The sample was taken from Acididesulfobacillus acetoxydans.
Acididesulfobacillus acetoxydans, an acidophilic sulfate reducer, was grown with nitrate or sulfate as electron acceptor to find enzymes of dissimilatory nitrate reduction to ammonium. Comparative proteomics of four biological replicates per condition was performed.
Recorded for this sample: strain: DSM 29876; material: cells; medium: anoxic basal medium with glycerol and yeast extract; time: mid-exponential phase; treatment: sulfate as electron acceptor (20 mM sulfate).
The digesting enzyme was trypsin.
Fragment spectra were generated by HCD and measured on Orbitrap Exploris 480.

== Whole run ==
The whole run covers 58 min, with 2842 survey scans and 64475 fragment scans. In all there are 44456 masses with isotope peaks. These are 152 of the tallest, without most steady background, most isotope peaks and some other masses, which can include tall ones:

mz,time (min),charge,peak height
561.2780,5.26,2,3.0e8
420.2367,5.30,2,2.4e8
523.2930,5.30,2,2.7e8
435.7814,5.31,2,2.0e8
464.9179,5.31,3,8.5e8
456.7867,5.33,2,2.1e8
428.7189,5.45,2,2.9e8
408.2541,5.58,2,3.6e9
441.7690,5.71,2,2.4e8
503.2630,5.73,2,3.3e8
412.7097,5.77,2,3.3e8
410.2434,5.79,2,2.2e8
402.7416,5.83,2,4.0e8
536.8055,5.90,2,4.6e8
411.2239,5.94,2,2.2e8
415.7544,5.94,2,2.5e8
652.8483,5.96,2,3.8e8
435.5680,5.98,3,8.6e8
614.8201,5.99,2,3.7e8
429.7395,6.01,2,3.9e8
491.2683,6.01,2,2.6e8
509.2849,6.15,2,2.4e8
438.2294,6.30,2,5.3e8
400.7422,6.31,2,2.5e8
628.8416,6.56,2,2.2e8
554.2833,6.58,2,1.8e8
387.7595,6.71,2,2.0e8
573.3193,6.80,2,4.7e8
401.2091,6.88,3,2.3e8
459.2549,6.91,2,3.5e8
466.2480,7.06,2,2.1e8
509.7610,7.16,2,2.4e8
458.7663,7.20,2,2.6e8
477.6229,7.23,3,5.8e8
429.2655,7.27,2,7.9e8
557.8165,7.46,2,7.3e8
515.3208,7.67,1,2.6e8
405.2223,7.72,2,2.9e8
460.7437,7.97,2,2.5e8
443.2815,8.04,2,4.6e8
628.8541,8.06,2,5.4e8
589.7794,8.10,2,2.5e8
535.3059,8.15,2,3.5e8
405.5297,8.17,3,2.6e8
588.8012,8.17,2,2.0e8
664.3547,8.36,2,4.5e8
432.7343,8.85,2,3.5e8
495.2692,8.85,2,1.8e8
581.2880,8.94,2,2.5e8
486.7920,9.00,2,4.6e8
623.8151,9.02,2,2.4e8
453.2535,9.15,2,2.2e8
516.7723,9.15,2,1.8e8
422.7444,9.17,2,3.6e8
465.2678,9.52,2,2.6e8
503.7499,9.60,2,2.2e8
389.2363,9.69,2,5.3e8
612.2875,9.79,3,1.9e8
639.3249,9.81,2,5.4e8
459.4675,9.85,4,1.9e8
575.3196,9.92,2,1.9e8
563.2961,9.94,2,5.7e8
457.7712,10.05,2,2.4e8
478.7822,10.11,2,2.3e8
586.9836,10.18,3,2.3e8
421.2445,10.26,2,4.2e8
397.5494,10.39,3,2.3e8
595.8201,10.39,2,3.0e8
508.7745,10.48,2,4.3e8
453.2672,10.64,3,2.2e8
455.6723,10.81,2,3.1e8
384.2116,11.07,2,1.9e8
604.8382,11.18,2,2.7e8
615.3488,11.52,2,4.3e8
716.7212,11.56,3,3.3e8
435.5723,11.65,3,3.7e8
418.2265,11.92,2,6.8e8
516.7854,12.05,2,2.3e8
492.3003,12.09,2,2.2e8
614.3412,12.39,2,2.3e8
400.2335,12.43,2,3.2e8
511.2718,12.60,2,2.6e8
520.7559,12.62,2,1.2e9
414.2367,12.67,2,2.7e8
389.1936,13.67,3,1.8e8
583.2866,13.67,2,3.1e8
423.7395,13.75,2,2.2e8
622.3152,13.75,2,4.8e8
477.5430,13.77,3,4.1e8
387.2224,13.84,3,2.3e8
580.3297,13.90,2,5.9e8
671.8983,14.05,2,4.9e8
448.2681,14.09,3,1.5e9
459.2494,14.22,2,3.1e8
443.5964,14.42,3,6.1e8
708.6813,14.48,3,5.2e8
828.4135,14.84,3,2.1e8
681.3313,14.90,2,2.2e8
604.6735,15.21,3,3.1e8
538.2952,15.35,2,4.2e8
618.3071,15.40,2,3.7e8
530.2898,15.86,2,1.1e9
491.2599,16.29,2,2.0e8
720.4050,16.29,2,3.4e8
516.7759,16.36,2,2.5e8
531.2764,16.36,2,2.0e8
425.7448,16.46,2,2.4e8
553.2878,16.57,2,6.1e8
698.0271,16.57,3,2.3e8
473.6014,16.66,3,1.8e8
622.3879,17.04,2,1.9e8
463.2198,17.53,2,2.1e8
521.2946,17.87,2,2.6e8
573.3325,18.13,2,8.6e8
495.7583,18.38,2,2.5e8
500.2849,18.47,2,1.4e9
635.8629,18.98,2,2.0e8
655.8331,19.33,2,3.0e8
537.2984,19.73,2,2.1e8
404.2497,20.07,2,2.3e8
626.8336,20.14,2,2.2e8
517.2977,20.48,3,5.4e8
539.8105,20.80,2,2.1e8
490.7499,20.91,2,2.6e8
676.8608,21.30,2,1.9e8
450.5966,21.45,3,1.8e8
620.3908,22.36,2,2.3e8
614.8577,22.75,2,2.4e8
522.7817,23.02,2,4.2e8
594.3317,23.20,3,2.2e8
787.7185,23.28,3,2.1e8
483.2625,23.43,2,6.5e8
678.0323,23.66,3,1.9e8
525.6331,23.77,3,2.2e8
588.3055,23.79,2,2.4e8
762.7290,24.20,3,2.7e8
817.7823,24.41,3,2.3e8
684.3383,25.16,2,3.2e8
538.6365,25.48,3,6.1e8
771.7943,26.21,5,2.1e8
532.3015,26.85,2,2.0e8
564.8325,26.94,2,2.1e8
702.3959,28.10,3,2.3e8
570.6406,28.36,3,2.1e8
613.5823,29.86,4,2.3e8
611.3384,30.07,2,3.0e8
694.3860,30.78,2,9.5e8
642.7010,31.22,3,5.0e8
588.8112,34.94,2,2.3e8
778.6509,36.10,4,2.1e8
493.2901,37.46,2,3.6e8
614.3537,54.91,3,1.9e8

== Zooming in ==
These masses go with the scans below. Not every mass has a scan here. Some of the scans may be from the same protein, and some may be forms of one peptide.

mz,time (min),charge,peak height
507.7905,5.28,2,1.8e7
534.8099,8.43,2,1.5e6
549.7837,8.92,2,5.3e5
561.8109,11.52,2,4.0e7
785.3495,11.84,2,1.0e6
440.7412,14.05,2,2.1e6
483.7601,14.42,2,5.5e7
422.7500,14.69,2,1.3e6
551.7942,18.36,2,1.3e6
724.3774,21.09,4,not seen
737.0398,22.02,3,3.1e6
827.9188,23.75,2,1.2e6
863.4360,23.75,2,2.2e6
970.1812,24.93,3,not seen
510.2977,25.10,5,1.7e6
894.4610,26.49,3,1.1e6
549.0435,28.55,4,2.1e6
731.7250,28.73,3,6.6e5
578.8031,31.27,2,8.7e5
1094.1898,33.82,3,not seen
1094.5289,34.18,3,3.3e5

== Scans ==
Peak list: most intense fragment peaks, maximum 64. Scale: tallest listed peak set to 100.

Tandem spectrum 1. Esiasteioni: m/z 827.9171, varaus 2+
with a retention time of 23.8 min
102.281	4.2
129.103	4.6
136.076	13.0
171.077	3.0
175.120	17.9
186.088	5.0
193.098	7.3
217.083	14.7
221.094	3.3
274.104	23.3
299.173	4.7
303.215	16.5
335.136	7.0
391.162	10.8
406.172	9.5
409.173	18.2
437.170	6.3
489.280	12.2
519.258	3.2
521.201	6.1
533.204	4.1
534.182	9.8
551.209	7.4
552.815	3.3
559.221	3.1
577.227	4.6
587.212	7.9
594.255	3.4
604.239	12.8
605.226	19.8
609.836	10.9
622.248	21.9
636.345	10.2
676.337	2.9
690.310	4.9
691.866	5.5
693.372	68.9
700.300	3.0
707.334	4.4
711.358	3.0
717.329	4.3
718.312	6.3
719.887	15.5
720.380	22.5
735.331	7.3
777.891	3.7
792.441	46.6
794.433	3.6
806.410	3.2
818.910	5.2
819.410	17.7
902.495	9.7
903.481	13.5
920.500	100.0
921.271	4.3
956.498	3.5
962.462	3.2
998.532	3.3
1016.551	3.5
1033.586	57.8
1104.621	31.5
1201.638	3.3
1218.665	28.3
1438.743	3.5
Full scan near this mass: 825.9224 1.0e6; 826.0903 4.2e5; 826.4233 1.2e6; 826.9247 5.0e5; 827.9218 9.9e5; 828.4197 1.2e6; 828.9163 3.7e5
Explained peaks: 175.120 = y1 +R, 303.215 = y2 +K, 489.280 = y4 +GE, 636.345 = y5 +F, 693.372 = y6 +G, 792.441 = y7 +V, 920.500 = y8 +Q, 1033.586 = y9 +I, 1104.621 = y10 +A, 552.815 = y10^2, 1218.665 = y11 +N, 609.836 = y11^2, 1438.743 = y13 +GY, 217.083 = b2 +TD, 274.104 = b3 +G, 437.170 = b4 +Y, 551.209 = b5 +N, 622.248 = b6 +A, 735.331 = b7 +I, 962.462 = b9 +QV, 902.495 = y8-H2O, 903.481 = y8-NH3, 1016.551 = y9-NH3, 1201.638 = y11-NH3, 533.204 = b5-H2O, 534.182 = b5-NH3, 604.239 = b6-H2O, 605.226 = b6-NH3, 717.329 = b7-H2O, 718.312 = b7-NH3, 409.173 = a4, 594.255 = a6, 707.334 = a7, 818.910 = precursor-H2O^2, 819.410 = precursor-NH3^2, 186.088 = internal-NA, 193.098 = internal-GY-CO, 221.094 = internal-GY, 299.173 = internal-NAI, 335.136 = internal-GYN, 391.162 = internal-GFGE, 406.172 = internal-GYNA, 136.076 = imm(Y)
Likeliest peptide: TDGYNAIQVGFGEKR [0.99]

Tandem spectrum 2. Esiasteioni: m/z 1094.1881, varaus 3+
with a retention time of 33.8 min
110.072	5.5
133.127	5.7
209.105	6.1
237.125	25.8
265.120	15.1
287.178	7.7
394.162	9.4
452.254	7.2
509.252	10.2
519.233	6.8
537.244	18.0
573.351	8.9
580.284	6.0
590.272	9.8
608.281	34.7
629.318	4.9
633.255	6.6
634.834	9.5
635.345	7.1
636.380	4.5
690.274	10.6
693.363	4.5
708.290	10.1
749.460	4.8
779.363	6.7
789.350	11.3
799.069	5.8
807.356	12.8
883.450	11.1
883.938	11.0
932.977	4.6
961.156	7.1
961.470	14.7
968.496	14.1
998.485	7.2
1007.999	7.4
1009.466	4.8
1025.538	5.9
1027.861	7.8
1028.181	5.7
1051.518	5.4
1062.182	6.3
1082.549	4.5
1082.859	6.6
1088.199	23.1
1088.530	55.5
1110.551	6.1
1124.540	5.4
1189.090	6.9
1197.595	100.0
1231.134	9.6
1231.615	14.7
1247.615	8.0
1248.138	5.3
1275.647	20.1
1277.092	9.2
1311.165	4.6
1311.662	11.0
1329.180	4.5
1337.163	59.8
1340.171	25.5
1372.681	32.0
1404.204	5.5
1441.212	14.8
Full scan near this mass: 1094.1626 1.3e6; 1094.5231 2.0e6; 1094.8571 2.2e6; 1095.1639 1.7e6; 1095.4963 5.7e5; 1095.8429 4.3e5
Explained peaks: 573.351 = y4, 287.178 = y4^2, 634.834 = y11^2, 1231.134 = y20^2, 1337.163 = y22^2 +PD, 1372.681 = y23^2 +A, 1441.212 = y24^2 +H, 537.244 = b5, 608.281 = b6 +A, 883.450 = y15-NH3^2, 519.233 = b5-H2O, 590.272 = b6-H2O, 509.252 = a5, 580.284 = a6, 1088.199 = precursor-H2O^3, 1088.530 = precursor-NH3^3, 110.072 = imm(H)
Likeliest peptide: EAAQHAPDLEYSWLNTWPTTPSPDLRER [0.60]

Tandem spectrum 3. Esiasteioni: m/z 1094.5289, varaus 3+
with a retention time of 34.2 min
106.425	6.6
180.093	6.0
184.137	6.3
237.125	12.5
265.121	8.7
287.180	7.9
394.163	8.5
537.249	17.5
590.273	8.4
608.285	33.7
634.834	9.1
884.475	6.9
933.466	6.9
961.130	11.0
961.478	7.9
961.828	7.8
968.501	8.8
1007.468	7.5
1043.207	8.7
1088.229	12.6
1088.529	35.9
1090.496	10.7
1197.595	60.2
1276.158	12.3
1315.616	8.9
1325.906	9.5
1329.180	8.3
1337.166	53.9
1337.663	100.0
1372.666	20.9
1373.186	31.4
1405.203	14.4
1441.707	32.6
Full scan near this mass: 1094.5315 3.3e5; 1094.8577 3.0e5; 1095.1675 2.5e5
Explained peaks: 287.180 = y4^2, 634.834 = y11^2, 1337.663 = y22^2, 1373.186 = y23^2 +A, 1441.707 = y24^2 +H, 537.249 = b5, 608.285 = b6 +A, 933.466 = b9 +PDL, 1007.468 = b17^2, 590.273 = b6-H2O, 1088.529 = precursor-H2O^3
Likeliest peptide: EAAQHAPDLEYSWLN[+0.9840]TWPTTPSPDLRER [0.45]

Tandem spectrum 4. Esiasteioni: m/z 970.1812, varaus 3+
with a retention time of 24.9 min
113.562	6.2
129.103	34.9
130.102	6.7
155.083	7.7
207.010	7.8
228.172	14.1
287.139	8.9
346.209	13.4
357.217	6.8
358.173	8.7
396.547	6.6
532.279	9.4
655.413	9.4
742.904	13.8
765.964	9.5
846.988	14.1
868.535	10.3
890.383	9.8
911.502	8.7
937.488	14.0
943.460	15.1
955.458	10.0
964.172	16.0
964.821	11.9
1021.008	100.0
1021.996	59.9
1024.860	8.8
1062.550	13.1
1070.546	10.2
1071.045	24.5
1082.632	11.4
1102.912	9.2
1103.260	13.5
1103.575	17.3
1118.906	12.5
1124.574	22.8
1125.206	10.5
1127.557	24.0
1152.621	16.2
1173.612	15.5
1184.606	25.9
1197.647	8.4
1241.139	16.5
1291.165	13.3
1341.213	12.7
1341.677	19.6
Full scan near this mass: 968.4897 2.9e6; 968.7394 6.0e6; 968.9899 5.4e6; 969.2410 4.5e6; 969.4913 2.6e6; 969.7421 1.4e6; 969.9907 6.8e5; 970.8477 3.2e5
Explained peaks: 346.209 = y4, 532.279 = y6 +GE, 742.904 = y15^2, 1021.008 = y21^2, 1070.546 = y22^2 +V, 1127.557 = y23^2 +N, 1241.139 = y25^2 +NI, 1341.213 = y27^2 +TV, 228.172 = b2 +VK, 655.413 = b6, 868.535 = b8 +NV, 911.502 = b18^2, 129.103 = y1-H2O, 964.172 = precursor-H2O^3, 1071.045 = y22^2 M+1
Likeliest peptide: VKTVNINVPAGSEDGLNLRLNGDGEAGAK [0.90]

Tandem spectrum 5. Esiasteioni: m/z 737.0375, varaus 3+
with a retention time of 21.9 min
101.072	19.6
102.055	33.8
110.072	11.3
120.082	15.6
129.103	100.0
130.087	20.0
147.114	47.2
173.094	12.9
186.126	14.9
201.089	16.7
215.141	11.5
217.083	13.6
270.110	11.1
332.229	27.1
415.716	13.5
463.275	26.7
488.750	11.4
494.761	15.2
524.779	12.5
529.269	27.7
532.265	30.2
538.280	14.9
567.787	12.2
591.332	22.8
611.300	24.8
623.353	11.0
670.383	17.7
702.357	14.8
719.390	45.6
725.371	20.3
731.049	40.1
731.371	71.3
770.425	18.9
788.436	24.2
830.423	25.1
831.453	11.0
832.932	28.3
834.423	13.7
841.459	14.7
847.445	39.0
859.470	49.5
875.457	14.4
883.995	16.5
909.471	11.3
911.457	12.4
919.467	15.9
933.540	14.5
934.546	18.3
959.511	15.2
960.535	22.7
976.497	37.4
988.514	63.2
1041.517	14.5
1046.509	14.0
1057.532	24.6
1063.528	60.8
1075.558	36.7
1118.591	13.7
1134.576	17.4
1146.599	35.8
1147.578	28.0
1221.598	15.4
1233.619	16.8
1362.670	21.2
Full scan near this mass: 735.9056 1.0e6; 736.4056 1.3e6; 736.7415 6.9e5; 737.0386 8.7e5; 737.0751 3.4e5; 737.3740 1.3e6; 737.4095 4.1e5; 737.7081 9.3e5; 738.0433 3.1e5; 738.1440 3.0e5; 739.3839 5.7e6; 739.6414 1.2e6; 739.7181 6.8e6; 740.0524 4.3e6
Explained peaks: 147.114 = y1 +K, 332.229 = y3 +GK, 463.275 = y4 +M, 591.332 = y5 +Q, 719.390 = y6 +Q, 847.445 = y7 +Q, 976.497 = y8 +E, 488.750 = y8^2, 1063.528 = y9 +S, 532.265 = y9^2, 1134.576 = y10 +A, 567.787 = y10^2, 1221.598 = y11 +S, 611.300 = y11^2, 788.436 = b6, 859.470 = b7 +A, 988.514 = b8 +E, 494.761 = b8^2, 1075.558 = b9 +S, 538.280 = b9^2, 1146.599 = b10 +A, 1233.619 = b11 +S, 1362.670 = b12 +E, 129.103 = y1-H2O, 130.087 = y1-NH3, 702.357 = y6-NH3, 830.423 = y7-NH3, 415.716 = y7-NH3^2, 1046.509 = y9-NH3, 623.353 = b5-H2O, 770.425 = b6-H2O, 841.459 = b7-H2O, 1057.532 = b9-H2O, 529.269 = b9-H2O^2, 102.055 = a1, 215.141 = a2, 1118.591 = a10, 731.049 = precursor-H2O^3, 731.371 = precursor-NH3^3, 173.094 = internal-AE-CO, 186.126 = internal-GK, 201.089 = internal-AE, 217.083 = internal-ES, 101.072 = imm(Q), 120.082 = imm(F)
Likeliest peptide: ELLREFAESASEQQQMGKK [0.99]

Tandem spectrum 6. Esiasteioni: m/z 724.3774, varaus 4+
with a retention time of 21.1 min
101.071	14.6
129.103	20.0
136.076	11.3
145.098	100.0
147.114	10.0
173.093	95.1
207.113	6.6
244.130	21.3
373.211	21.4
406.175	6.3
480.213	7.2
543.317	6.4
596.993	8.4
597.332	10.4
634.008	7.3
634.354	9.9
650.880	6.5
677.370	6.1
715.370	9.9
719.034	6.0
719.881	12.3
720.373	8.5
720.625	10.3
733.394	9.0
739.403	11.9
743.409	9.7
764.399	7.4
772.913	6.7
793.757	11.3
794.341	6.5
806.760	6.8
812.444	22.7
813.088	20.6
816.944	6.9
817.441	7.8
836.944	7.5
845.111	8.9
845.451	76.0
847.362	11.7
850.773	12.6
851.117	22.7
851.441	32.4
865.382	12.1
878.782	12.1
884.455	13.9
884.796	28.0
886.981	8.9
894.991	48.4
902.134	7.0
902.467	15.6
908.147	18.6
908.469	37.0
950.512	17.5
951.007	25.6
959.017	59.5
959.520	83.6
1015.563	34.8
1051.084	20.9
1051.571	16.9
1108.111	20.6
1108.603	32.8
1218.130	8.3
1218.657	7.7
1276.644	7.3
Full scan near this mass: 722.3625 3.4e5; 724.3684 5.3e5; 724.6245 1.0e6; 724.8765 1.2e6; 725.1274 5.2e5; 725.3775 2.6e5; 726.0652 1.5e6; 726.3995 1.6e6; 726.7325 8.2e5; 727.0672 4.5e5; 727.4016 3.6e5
Explained peaks: 147.114 = y1 +K, 373.211 = y3 +PE, 743.409 = y13^2, 816.944 = y14^2 +F, 845.451 = y15^2 +G, 894.991 = y16^2 +V, 596.993 = y16^3, 959.017 = y17^2 +Q, 1015.563 = y18^2 +I, 677.370 = y18^3, 1051.084 = y19^2 +A, 1108.111 = y20^2 +N, 1218.130 = y22^2 +GY, 812.444 = y22^3, 850.773 = y23^3 +D, 884.455 = y24^3 +T, 908.147 = y25^3 +A, 173.093 = b2 +TA, 244.130 = b3 +A, 794.341 = b8, 865.382 = b9 +A, 129.103 = y1-H2O, 597.332 = y5-H2O, 836.944 = y15-NH3^2, 950.512 = y17-NH3^2, 847.362 = b9-H2O, 145.098 = a2, 719.881 = precursor-H2O^4, 406.175 = internal-GYNA, 101.071 = imm(Q), 136.076 = imm(Y), 817.441 = y14^2 M+1, 884.796 = y24^3 M+1, 951.007 = y17-NH3^2 M+1, 959.520 = y17^2 M+1
Likeliest peptide: TAATDGYNAIQVGFGEKRESLANKPEK [0.99]

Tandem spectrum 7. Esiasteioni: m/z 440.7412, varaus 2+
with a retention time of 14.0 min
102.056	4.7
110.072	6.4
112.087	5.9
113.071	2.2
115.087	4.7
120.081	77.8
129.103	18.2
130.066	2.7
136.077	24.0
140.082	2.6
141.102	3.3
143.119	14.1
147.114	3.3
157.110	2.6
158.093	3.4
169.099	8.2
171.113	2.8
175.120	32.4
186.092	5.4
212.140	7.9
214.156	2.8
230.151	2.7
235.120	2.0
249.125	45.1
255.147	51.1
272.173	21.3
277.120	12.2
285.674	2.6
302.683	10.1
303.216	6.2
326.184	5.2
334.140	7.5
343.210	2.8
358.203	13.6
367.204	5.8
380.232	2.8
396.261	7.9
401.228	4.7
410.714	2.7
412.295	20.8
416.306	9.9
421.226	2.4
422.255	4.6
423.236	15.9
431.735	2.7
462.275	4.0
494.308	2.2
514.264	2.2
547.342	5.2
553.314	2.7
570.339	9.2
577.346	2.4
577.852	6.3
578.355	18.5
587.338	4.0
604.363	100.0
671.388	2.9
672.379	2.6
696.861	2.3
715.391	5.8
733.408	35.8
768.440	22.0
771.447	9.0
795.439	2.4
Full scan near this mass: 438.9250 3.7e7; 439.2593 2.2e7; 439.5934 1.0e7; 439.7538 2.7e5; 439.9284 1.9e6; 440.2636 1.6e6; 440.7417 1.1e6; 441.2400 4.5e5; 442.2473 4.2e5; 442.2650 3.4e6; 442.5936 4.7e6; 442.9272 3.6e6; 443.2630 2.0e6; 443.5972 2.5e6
Explained peaks: 175.120 = y1 +R, 303.216 = y2 +K, 547.342 = y4 +MI, 604.363 = y5 +G, 302.683 = y5^2, 733.408 = y6 +E, 367.204 = y6^2, 277.120 = b2 +FE, 334.140 = b3 +G, 157.110 = y1-H2O, 158.093 = y1-NH3, 587.338 = y5-NH3, 715.391 = y6-H2O, 358.203 = y6-H2O^2, 249.125 = a2, 431.735 = precursor-H2O^2, 102.056 = imm(E), 112.087 = imm(R-NH3), 120.081 = imm(F)
Likeliest peptide: FEGMIKR [0.99]

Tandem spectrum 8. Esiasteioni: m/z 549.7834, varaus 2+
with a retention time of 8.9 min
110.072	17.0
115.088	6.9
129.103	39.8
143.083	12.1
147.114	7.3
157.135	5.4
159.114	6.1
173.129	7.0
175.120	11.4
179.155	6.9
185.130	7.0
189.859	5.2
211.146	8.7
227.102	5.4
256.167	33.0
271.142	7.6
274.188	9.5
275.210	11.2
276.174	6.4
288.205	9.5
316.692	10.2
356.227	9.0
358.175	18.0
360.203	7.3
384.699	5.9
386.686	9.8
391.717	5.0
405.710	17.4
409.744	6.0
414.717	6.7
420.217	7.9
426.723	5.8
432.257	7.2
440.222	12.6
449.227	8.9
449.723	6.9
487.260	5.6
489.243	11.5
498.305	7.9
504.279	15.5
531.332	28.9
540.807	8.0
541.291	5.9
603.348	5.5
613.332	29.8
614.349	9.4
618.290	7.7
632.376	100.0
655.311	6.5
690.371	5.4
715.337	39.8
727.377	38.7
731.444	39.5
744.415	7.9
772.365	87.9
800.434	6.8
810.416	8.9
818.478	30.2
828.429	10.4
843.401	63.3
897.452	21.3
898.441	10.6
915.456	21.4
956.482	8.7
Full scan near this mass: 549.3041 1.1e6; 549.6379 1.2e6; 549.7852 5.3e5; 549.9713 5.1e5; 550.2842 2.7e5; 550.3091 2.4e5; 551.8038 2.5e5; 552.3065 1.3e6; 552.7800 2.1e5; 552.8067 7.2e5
Explained peaks: 360.203 = y3 +NRA, 489.243 = y4 +E, 618.290 = y5 +E, 715.337 = y6 +P, 358.175 = y6^2, 772.365 = y7 +G, 386.686 = y7^2, 843.401 = y8 +A, 956.482 = y9 +L, 143.083 = b2 +AA, 256.167 = b3 +L, 115.088 = a2
Likeliest peptide: AALAGPEENRA [0.99]
Apparently also in the isolation window: VREIDNTSVTVERK/3 at m/z 549.30, with 147.114 = y1, 432.257 = y3, 498.305 = b4, 531.332 = y4, 613.332 = b5, 632.376 = y5, 727.377 = b6, 731.444 = y6, 818.478 = y7, 828.429 = b7, 915.456 = b8

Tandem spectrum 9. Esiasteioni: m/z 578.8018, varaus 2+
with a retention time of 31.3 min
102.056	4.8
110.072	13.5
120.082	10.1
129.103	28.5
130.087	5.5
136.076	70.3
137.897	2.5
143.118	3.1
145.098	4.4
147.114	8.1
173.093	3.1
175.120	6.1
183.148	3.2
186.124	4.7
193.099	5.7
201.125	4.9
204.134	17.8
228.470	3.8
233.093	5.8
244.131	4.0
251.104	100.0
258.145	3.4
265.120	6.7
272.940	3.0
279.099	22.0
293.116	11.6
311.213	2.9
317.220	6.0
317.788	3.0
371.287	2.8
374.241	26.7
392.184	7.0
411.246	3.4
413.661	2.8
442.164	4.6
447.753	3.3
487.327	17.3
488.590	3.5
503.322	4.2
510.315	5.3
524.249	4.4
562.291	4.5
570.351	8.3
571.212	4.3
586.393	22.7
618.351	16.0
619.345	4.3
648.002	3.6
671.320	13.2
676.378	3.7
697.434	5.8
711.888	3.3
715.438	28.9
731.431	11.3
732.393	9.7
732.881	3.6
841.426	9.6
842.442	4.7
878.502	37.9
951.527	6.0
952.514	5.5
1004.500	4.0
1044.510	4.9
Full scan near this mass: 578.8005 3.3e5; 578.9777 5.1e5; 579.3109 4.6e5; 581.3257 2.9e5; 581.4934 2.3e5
Explained peaks: 147.114 = y1 +K, 204.134 = y2 +G, 317.220 = y3 +L, 374.241 = y4 +G, 487.327 = y5 +L, 586.393 = y6 +V, 715.438 = y7 +E, 878.502 = y8 +Y, 279.099 = b2 +DY, 442.164 = b3 +Y, 571.212 = b4 +E, 129.103 = y1-H2O, 130.087 = y1-NH3, 186.124 = y2-H2O, 697.434 = y7-H2O, 251.104 = a2, 265.120 = internal-YE-CO, 293.116 = internal-YE, 392.184 = internal-YEV, 102.056 = imm(E), 136.076 = imm(Y)
Likeliest peptide: DYYEVLGLGK [0.99]
Apparently also in the isolation window: ATVHDFLGYLDKVEK/3 at m/z 578.98, with 173.093 = b2, 503.322 = y4, 524.249 = b5, 618.351 = y5, 671.320 = b6, 731.431 = y6, 841.426 = b8

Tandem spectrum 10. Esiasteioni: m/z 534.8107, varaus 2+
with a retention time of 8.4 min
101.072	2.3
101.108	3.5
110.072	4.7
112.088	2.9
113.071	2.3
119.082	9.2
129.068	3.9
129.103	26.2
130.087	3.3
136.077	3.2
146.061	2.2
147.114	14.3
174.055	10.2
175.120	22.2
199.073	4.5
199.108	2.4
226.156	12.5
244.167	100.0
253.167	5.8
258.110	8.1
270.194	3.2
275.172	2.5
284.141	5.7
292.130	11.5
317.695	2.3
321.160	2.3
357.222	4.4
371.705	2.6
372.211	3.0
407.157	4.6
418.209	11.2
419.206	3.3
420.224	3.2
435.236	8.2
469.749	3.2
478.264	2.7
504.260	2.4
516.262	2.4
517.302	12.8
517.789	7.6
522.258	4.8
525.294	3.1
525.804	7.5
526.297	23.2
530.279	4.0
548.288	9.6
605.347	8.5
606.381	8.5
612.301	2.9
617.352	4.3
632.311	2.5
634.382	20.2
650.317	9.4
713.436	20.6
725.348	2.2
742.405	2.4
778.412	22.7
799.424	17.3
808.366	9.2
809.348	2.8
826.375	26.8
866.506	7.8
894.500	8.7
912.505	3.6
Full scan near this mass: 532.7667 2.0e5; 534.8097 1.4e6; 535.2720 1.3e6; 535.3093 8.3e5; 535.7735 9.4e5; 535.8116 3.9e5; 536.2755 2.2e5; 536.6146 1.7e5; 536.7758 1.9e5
Explained peaks: 175.120 = y1 +R, 435.236 = y3 +PY, 605.347 = y5 +GI, 742.405 = y6 +H, 371.705 = y6^2, 799.424 = y7 +G, 478.264 = y8^2 +R, 270.194 = b2 +LR, 634.382 = b6, 317.695 = b6^2, 894.500 = b8 +PY, 321.160 = y2-NH3, 418.209 = y3-NH3, 469.749 = y8-NH3^2, 253.167 = b2-NH3, 617.352 = b6-NH3, 866.506 = a8, 525.804 = precursor-H2O^2, 526.297 = precursor-NH3^2, 110.072 = imm(H), 112.088 = imm(R-NH3), 136.077 = imm(Y)
Likeliest peptide: LRGHGIPYR [0.99]

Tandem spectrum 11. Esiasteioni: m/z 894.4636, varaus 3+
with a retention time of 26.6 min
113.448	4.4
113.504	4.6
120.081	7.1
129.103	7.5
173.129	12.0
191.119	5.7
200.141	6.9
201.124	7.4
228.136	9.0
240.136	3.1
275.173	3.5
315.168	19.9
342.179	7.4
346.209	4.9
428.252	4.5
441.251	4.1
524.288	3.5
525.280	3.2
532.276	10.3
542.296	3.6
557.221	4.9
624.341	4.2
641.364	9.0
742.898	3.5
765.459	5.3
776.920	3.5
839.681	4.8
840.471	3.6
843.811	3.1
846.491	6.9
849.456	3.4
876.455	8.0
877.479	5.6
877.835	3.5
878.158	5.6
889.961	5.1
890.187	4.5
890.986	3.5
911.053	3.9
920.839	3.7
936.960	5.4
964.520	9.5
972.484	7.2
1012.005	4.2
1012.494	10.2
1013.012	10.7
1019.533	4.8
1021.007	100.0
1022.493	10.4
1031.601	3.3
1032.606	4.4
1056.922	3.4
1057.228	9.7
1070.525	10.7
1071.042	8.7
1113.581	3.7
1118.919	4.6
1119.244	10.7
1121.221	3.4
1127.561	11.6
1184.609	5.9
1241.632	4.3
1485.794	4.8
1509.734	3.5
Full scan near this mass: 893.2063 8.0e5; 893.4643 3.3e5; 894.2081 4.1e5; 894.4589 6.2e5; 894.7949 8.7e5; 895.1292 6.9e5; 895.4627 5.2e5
Against scan 4, this peptide measures about 227.15 Da lighter. Shared peaks include that scan's y4, y6, y15^2, y21^2 and y23^2. Moved by the same mass: scan 4's b6 to 428.252 (b4 here).
Explained peaks: 275.173 = y3 +GAK, 346.209 = y4 +A, 532.276 = y6 +GE, 742.898 = y15^2, 936.960 = y19^2, 972.484 = y20^2 +A, 1021.007 = y21^2 +P, 1127.561 = y23^2 +NV, 201.124 = b2 +TV, 315.168 = b3 +N, 428.252 = b4 +I, 542.296 = b5 +N, 641.364 = b6 +V, 129.103 = y1-H2O, 200.141 = y2-H2O, 1012.005 = y21-H2O^2, 1012.494 = y21-NH3^2, 524.288 = b5-H2O, 624.341 = b6-NH3, 849.456 = b9-NH3, 173.129 = a2, 228.136 = internal-NI, 342.179 = internal-NIN, 441.251 = internal-VNIN, 557.221 = internal-PAGSED
Likeliest peptide: TVNINVPAGSEDGLNLRLNGDGEAGAK [0.90]

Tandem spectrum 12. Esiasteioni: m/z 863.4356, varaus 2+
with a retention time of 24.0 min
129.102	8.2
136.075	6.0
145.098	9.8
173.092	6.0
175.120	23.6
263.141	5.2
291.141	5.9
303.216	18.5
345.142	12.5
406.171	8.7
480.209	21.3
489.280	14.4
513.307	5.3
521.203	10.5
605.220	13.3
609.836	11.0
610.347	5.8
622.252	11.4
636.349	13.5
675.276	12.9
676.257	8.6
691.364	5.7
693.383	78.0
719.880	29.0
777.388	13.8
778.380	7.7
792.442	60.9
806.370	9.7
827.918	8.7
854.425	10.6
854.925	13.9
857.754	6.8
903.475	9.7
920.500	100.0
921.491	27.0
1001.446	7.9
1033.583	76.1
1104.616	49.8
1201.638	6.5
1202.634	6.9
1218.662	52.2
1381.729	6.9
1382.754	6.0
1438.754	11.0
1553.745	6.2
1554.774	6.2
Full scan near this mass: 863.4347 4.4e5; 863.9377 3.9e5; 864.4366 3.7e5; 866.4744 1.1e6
Against scan 1, this peptide measures about 71.04 Da heavier. The two peak together, so the shorter may have broken off the longer in the ion source. Recurring here: that scan's y5, y7, y8, y9, y10, y11, y11^2 and y13. Shifted by that mass: scan 1's b3 to 345.142 (b4 here), b5 to 622.252 (b6 here), b7 to 806.370 (b8 here).
Explained peaks: 175.120 = y1 +R, 303.216 = y2 +K, 489.280 = y4 +GE, 636.349 = y5 +F, 792.442 = y7 +VG, 920.500 = y8 +Q, 1033.583 = y9 +I, 1104.616 = y10 +A, 1218.662 = y11 +N, 609.836 = y11^2, 1381.729 = y12 +Y, 691.364 = y12^2, 1438.754 = y13 +G, 719.880 = y13^2, 777.388 = y14^2 +D, 827.918 = y15^2 +T, 173.092 = b2 +AT, 345.142 = b4 +DG, 622.252 = b6 +YN, 806.370 = b8 +AI, 903.475 = y8-NH3, 1201.638 = y11-NH3, 605.220 = b6-NH3, 675.276 = b7-H2O, 676.257 = b7-NH3, 145.098 = a2, 778.380 = a8, 854.425 = precursor-H2O^2, 854.925 = precursor-NH3^2, 406.171 = internal-GYNA, 136.075 = imm(Y), 1202.634 = y11-NH3 M+1
Likeliest peptide: ATDGYNAIQVGFGEKR [0.99]

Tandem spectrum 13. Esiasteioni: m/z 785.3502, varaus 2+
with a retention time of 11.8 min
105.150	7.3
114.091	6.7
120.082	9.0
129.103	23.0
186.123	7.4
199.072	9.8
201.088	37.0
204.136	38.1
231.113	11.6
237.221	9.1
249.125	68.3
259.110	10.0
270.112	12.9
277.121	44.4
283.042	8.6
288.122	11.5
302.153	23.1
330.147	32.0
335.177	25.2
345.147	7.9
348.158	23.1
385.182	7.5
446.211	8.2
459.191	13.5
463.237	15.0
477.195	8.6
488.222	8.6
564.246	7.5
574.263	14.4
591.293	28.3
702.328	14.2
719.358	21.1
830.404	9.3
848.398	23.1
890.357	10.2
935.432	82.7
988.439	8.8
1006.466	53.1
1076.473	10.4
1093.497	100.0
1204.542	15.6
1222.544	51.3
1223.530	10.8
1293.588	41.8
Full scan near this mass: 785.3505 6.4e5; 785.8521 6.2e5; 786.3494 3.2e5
Explained peaks: 204.136 = y2 +GK, 335.177 = y3 +M, 463.237 = y4 +Q, 591.293 = y5 +Q, 719.358 = y6 +Q, 848.398 = y7 +E, 935.432 = y8 +S, 1006.466 = y9 +A, 1093.497 = y10 +S, 1222.544 = y11 +E, 1293.588 = y12 +A, 277.121 = b2 +EF, 348.158 = b3 +A, 477.195 = b4 +E, 129.103 = y1-H2O, 186.123 = y2-H2O, 446.211 = y4-NH3, 574.263 = y5-NH3, 702.328 = y6-NH3, 1076.473 = y10-NH3, 1204.542 = y11-H2O, 259.110 = b2-H2O, 330.147 = b3-H2O, 459.191 = b4-H2O, 249.125 = a2, 201.088 = internal-AE, 270.112 = internal-AES-H2O, 288.122 = internal-AES, 385.182 = internal-QQQ, 120.082 = imm(F)
Likeliest peptide: EFAESASEQQQMGK [0.99]

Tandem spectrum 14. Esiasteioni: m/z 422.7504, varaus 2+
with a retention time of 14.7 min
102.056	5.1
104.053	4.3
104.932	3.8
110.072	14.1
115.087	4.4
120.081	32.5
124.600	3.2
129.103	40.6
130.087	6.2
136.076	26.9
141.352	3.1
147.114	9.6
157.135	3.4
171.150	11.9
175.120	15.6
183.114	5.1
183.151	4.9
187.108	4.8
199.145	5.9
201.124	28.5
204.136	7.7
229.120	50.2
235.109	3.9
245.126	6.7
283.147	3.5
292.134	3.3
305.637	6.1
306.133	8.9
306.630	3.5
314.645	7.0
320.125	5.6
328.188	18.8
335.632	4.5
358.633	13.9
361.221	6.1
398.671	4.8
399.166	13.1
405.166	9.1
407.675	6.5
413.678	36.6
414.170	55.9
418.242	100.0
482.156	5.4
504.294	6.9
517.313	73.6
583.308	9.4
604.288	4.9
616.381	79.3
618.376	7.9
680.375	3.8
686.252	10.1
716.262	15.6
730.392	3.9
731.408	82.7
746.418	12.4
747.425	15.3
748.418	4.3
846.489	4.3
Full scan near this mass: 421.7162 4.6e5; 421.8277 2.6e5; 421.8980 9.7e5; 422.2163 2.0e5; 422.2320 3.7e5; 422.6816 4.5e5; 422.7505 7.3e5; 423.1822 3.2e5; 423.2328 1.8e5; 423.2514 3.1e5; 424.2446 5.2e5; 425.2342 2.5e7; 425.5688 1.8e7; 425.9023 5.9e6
Explained peaks: 175.120 = y1 +R, 361.221 = y3 +VS, 418.242 = y4 +G, 517.313 = y5 +V, 616.381 = y6 +V, 731.408 = y7 +D, 229.120 = b2 +ID, 328.188 = b3 +V, 245.126 = y2-NH3, 201.124 = a2, 171.150 = internal-VV-CO, 187.108 = internal-VS, 199.145 = internal-VV
Likeliest peptide: IDVVGVSR [0.99]

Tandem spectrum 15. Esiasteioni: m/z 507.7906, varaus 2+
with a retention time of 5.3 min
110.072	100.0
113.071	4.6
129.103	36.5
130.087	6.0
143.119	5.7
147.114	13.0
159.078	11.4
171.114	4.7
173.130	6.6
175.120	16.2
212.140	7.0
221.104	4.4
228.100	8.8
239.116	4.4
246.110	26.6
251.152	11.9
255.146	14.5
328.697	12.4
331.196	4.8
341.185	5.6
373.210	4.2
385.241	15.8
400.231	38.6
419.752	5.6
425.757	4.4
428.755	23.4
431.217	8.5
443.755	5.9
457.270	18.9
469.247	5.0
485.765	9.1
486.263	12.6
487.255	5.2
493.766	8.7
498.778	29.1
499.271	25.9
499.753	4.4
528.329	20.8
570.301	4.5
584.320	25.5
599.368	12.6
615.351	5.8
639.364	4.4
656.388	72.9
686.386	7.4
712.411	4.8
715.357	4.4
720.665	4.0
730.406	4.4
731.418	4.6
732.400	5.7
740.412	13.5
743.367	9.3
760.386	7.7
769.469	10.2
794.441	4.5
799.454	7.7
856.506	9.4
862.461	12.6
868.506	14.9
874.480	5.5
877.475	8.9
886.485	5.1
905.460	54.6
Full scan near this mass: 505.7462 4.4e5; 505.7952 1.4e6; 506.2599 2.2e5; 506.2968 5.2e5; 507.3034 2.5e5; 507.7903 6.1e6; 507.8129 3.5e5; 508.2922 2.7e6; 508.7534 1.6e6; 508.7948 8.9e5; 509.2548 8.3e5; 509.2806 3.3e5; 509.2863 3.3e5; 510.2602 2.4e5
Explained peaks: 175.120 = y1 +R, 400.231 = y4 +GPA, 528.329 = y5 +K, 599.368 = y6 +A, 656.388 = y7 +G, 328.697 = y7^2, 769.469 = y8 +L, 385.241 = y8^2, 856.506 = y9 +S, 428.755 = y9^2, 457.270 = y10^2 +G, 159.078 = b2 +TG, 246.110 = b3 +S, 487.255 = b6 +LGA, 615.351 = b7 +K, 639.364 = y7-NH3, 419.752 = y9-H2O^2, 228.100 = b3-H2O, 341.185 = b4-H2O, 469.247 = b6-H2O, 498.778 = precursor-H2O^2, 499.271 = precursor-NH3^2, 143.119 = internal-LG-CO, 171.114 = internal-LG
Likeliest peptide: TGSLGAKGPAR [0.99]

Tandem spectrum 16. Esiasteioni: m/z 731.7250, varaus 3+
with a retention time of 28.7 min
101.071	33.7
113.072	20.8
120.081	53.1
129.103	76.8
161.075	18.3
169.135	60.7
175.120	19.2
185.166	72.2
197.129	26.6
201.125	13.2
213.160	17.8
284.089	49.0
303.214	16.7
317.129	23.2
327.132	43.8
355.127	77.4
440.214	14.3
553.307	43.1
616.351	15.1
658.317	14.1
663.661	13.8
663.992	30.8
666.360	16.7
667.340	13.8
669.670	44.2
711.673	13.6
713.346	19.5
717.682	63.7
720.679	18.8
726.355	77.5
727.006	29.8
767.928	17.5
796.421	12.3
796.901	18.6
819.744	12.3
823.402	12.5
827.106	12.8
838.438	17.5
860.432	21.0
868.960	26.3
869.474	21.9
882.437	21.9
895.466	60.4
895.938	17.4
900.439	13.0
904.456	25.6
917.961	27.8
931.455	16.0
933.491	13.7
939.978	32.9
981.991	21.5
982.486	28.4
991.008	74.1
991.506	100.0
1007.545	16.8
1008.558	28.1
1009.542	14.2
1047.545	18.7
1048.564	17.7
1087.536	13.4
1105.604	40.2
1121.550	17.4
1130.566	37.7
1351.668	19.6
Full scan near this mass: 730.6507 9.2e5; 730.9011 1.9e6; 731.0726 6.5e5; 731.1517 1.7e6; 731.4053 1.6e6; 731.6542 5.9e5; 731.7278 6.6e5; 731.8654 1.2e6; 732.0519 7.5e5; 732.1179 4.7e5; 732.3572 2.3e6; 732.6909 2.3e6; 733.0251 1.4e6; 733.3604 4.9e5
Explained peaks: 1007.545 = y8, 767.928 = y13^2, 868.960 = y15^2 +SD, 933.491 = y16^2 +E, 991.008 = y17^2 +D, 1047.545 = y18^2 +I, 213.160 = b2 +VI, 129.103 = y1-H2O, 201.125 = y2-NH3, 616.351 = y10-H2O^2, 981.991 = y17-H2O^2, 982.486 = y17-NH3^2, 185.166 = a2, 991.506 = y17^2 M+1
Likeliest peptide: VIDESDALTNKLYDEIRAK [0.90]

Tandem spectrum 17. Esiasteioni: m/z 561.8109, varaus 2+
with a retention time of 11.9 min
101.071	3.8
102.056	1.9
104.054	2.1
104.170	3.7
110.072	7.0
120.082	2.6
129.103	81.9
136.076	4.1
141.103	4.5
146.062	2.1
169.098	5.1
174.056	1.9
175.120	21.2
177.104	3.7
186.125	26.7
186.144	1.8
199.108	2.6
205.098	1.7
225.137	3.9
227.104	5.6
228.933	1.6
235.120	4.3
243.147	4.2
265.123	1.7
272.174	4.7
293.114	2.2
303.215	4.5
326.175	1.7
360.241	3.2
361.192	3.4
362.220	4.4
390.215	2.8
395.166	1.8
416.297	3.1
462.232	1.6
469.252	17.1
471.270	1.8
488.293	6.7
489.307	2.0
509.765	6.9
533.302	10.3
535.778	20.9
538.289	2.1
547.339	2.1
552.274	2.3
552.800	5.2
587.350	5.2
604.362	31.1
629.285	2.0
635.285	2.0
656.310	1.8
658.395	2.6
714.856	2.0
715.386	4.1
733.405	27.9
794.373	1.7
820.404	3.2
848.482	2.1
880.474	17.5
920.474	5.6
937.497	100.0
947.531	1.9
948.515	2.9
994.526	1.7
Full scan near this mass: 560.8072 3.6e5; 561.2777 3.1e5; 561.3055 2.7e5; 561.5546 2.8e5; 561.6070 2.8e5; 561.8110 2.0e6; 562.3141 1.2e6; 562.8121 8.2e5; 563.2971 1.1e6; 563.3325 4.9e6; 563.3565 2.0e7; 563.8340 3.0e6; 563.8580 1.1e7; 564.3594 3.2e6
Compared with scan 7, the neutral mass is about 242.14 Da heavier. Shared peaks include scan 7's y1, y2, y4, y5 and y6.
Explained peaks: 175.120 = y1 +R, 303.215 = y2 +K, 416.297 = y3 +I, 547.339 = y4 +M, 604.362 = y5 +G, 733.405 = y6 +E, 880.474 = y7 +F, 937.497 = y8 +G, 469.252 = y8^2, 533.302 = y9^2 +K, 186.125 = b2 +GK, 243.147 = b3 +G, 390.215 = b4 +F, 820.404 = b8, 920.474 = y8-NH3, 169.098 = b2-NH3, 225.137 = b3-H2O, 362.220 = a4, 552.800 = precursor-H2O^2, 177.104 = internal-GF-CO, 205.098 = internal-GF, 102.056 = imm(E), 104.054 = imm(M), 120.082 = imm(F)
Likeliest peptide: GKGFEGMIKR [0.99]

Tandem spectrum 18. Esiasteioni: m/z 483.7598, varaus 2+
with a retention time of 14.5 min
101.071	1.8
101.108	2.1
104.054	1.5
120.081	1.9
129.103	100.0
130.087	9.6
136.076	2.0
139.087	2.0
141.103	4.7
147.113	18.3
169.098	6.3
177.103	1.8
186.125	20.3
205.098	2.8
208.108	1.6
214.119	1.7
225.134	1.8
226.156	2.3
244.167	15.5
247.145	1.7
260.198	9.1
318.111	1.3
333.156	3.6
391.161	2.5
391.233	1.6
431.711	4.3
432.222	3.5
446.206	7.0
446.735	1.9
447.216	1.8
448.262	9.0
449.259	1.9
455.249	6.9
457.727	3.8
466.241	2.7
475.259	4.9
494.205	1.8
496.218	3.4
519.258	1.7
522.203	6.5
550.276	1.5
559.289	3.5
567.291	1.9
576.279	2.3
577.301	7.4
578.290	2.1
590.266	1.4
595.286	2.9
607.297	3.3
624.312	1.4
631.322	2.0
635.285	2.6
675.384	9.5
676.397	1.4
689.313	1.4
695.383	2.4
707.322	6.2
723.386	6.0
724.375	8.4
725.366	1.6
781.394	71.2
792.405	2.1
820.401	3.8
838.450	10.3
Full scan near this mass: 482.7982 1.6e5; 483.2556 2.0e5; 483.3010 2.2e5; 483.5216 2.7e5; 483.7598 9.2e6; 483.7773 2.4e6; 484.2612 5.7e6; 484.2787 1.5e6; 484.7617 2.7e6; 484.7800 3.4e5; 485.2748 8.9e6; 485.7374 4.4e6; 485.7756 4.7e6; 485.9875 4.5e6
Compared with scan 17, this peptide measures about 156.10 Da lighter. Recurring here: that scan's b2 and b8. Shifted by that mass: scan 17's y2 to 147.113 (y1 here), y3 to 260.198 (y2 here), y5 to 448.262 (y4 here), y6 to 577.301 (y5 here), y7 to 724.375 (y6 here).
Explained peaks: 147.113 = y1 +K, 260.198 = y2 +I, 448.262 = y4 +GM, 577.301 = y5 +E, 724.375 = y6 +F, 781.394 = y7 +G, 455.249 = y8^2 +K, 186.125 = b2 +GK, 519.258 = b5 +GFE, 576.279 = b6 +G, 707.322 = b7 +M, 820.401 = b8 +I, 129.103 = y1-H2O, 130.087 = y1-NH3, 559.289 = y5-H2O, 446.735 = y8-NH3^2, 169.098 = b2-NH3, 225.134 = b3-H2O, 689.313 = b7-H2O, 792.405 = a8, 177.103 = internal-GF-CO, 205.098 = internal-GF, 318.111 = internal-EGM, 391.161 = internal-GFEG, 101.108 = imm(K), 104.054 = imm(M), 120.081 = imm(F)
Likeliest peptide: GKGFEGMIK [0.99]

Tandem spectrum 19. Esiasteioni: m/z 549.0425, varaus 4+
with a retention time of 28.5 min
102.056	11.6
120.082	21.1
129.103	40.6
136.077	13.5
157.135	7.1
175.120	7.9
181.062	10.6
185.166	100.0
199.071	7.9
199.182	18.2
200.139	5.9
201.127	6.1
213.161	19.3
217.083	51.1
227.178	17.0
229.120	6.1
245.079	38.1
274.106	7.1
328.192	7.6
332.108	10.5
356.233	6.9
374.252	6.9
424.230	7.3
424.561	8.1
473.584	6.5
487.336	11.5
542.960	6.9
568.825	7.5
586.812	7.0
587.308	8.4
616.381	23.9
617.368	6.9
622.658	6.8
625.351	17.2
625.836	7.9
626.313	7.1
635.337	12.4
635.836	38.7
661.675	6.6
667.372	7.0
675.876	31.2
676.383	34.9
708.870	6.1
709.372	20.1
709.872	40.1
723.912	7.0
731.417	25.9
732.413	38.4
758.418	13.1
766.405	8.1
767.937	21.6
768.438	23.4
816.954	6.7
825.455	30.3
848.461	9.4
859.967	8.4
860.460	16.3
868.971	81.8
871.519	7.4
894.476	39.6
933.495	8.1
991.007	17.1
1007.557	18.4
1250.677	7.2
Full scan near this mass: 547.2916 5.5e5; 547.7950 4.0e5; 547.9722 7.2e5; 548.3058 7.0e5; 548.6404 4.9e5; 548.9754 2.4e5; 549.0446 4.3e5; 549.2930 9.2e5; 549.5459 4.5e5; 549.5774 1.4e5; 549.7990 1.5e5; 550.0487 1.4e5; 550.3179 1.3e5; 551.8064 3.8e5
The same neutral mass as scan 16, at another charge and at about the same time. Shared peaks include that scan's b2, y8, y13^2, y15^2, y16^2 and y17^2.
Explained peaks: 374.252 = y3 +RAK, 487.336 = y4 +I, 616.381 = y5 +E, 731.417 = y6 +D, 894.476 = y7 +Y, 1007.557 = y8 +L, 625.351 = y10^2 +NK, 675.876 = y11^2 +T, 732.413 = y12^2 +L, 767.937 = y13^2 +A, 825.455 = y14^2 +D, 868.971 = y15^2 +S, 933.495 = y16^2 +E, 622.658 = y16^3, 991.007 = y17^2 +D, 213.161 = b2 +VI, 328.192 = b3 +D, 129.103 = y1-H2O, 200.139 = y2-H2O, 201.127 = y2-NH3, 667.372 = y11-NH3^2, 723.912 = y12-NH3^2, 816.954 = y14-NH3^2, 859.967 = y15-H2O^2, 860.460 = y15-NH3^2, 185.166 = a2, 199.071 = internal-ES-H2O, 217.083 = internal-ES, 229.120 = internal-ID, 245.079 = internal-DE, 274.106 = internal-SDA, 332.108 = internal-DES, 356.233 = internal-NKL, 102.056 = imm(E), 136.077 = imm(Y), 676.383 = y11^2 M+1, 768.438 = y13^2 M+1
Likeliest peptide: VIDESDALTNKLYDEIRAK [0.99]

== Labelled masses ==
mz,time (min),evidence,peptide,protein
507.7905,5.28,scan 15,TGSLGAKGPAR,rplC
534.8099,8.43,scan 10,LRGHGIPYR,dnaJ
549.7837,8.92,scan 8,AALAGPEENRA,Protein-tyrosine-phosphatase (A0A8S0WE07)
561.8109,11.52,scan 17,GKGFEGMIKR,rplC
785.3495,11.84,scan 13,EFAESASEQQQMGK,dnaJ
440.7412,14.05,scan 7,FEGMIKR,rplC
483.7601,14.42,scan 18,GKGFEGMIK,rplC
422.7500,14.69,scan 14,IDVVGVSR,rplC
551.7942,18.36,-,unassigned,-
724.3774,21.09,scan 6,TAATDGYNAIQVGFGEKRESLANKPEK,rplC
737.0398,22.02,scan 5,ELLREFAESASEQQQMGKK,dnaJ
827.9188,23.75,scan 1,TDGYNAIQVGFGEKR,rplC
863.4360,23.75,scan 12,ATDGYNAIQVGFGEKR,rplC
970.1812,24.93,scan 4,VKTVNINVPAGSEDGLNLRLNGDGEAGAK,dnaJ
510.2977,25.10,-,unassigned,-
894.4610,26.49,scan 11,TVNINVPAGSEDGLNLRLNGDGEAGAK,dnaJ
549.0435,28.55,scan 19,VIDESDALTNKLYDEIRAK,Universal stress protein UspA-like protein (A0A8S0VVN4)
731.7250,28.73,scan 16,VIDESDALTNKLYDEIRAK,Universal stress protein UspA-like protein (A0A8S0VVN4)
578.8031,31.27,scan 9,DYYEVLGLGK,dnaJ
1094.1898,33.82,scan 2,EAAQHAPDLEYSWLNTWPTTPSPDLRER (uncertain),"Universal stress protein UspA-like protein (A0A8S0VVN4), if the peptide is right"
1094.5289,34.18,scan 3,EAAQHAPDLEYSWLN[+0.9840]TWPTTPSPDLRER (only a guess),"Universal stress protein UspA-like protein (A0A8S0VVN4), if the peptide is right"

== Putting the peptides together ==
- Scans 1, 6, 7, 12, 14, 15, 17 and 18: 8 peptides of Large ribosomal subunit protein uL3 (rplC, A0A8S0WWA4). These scans cover residues 40-66, 110-127 and 145-155 of its 214 residues.
- Scans 4, 5, 9, 10, 11 and 13: 6 peptides of Chaperone protein DnaJ (dnaJ, A0A8S0X2P3). These scans cover residues 4-13, 212-240, 308-316 and 342-360 of its 375 residues.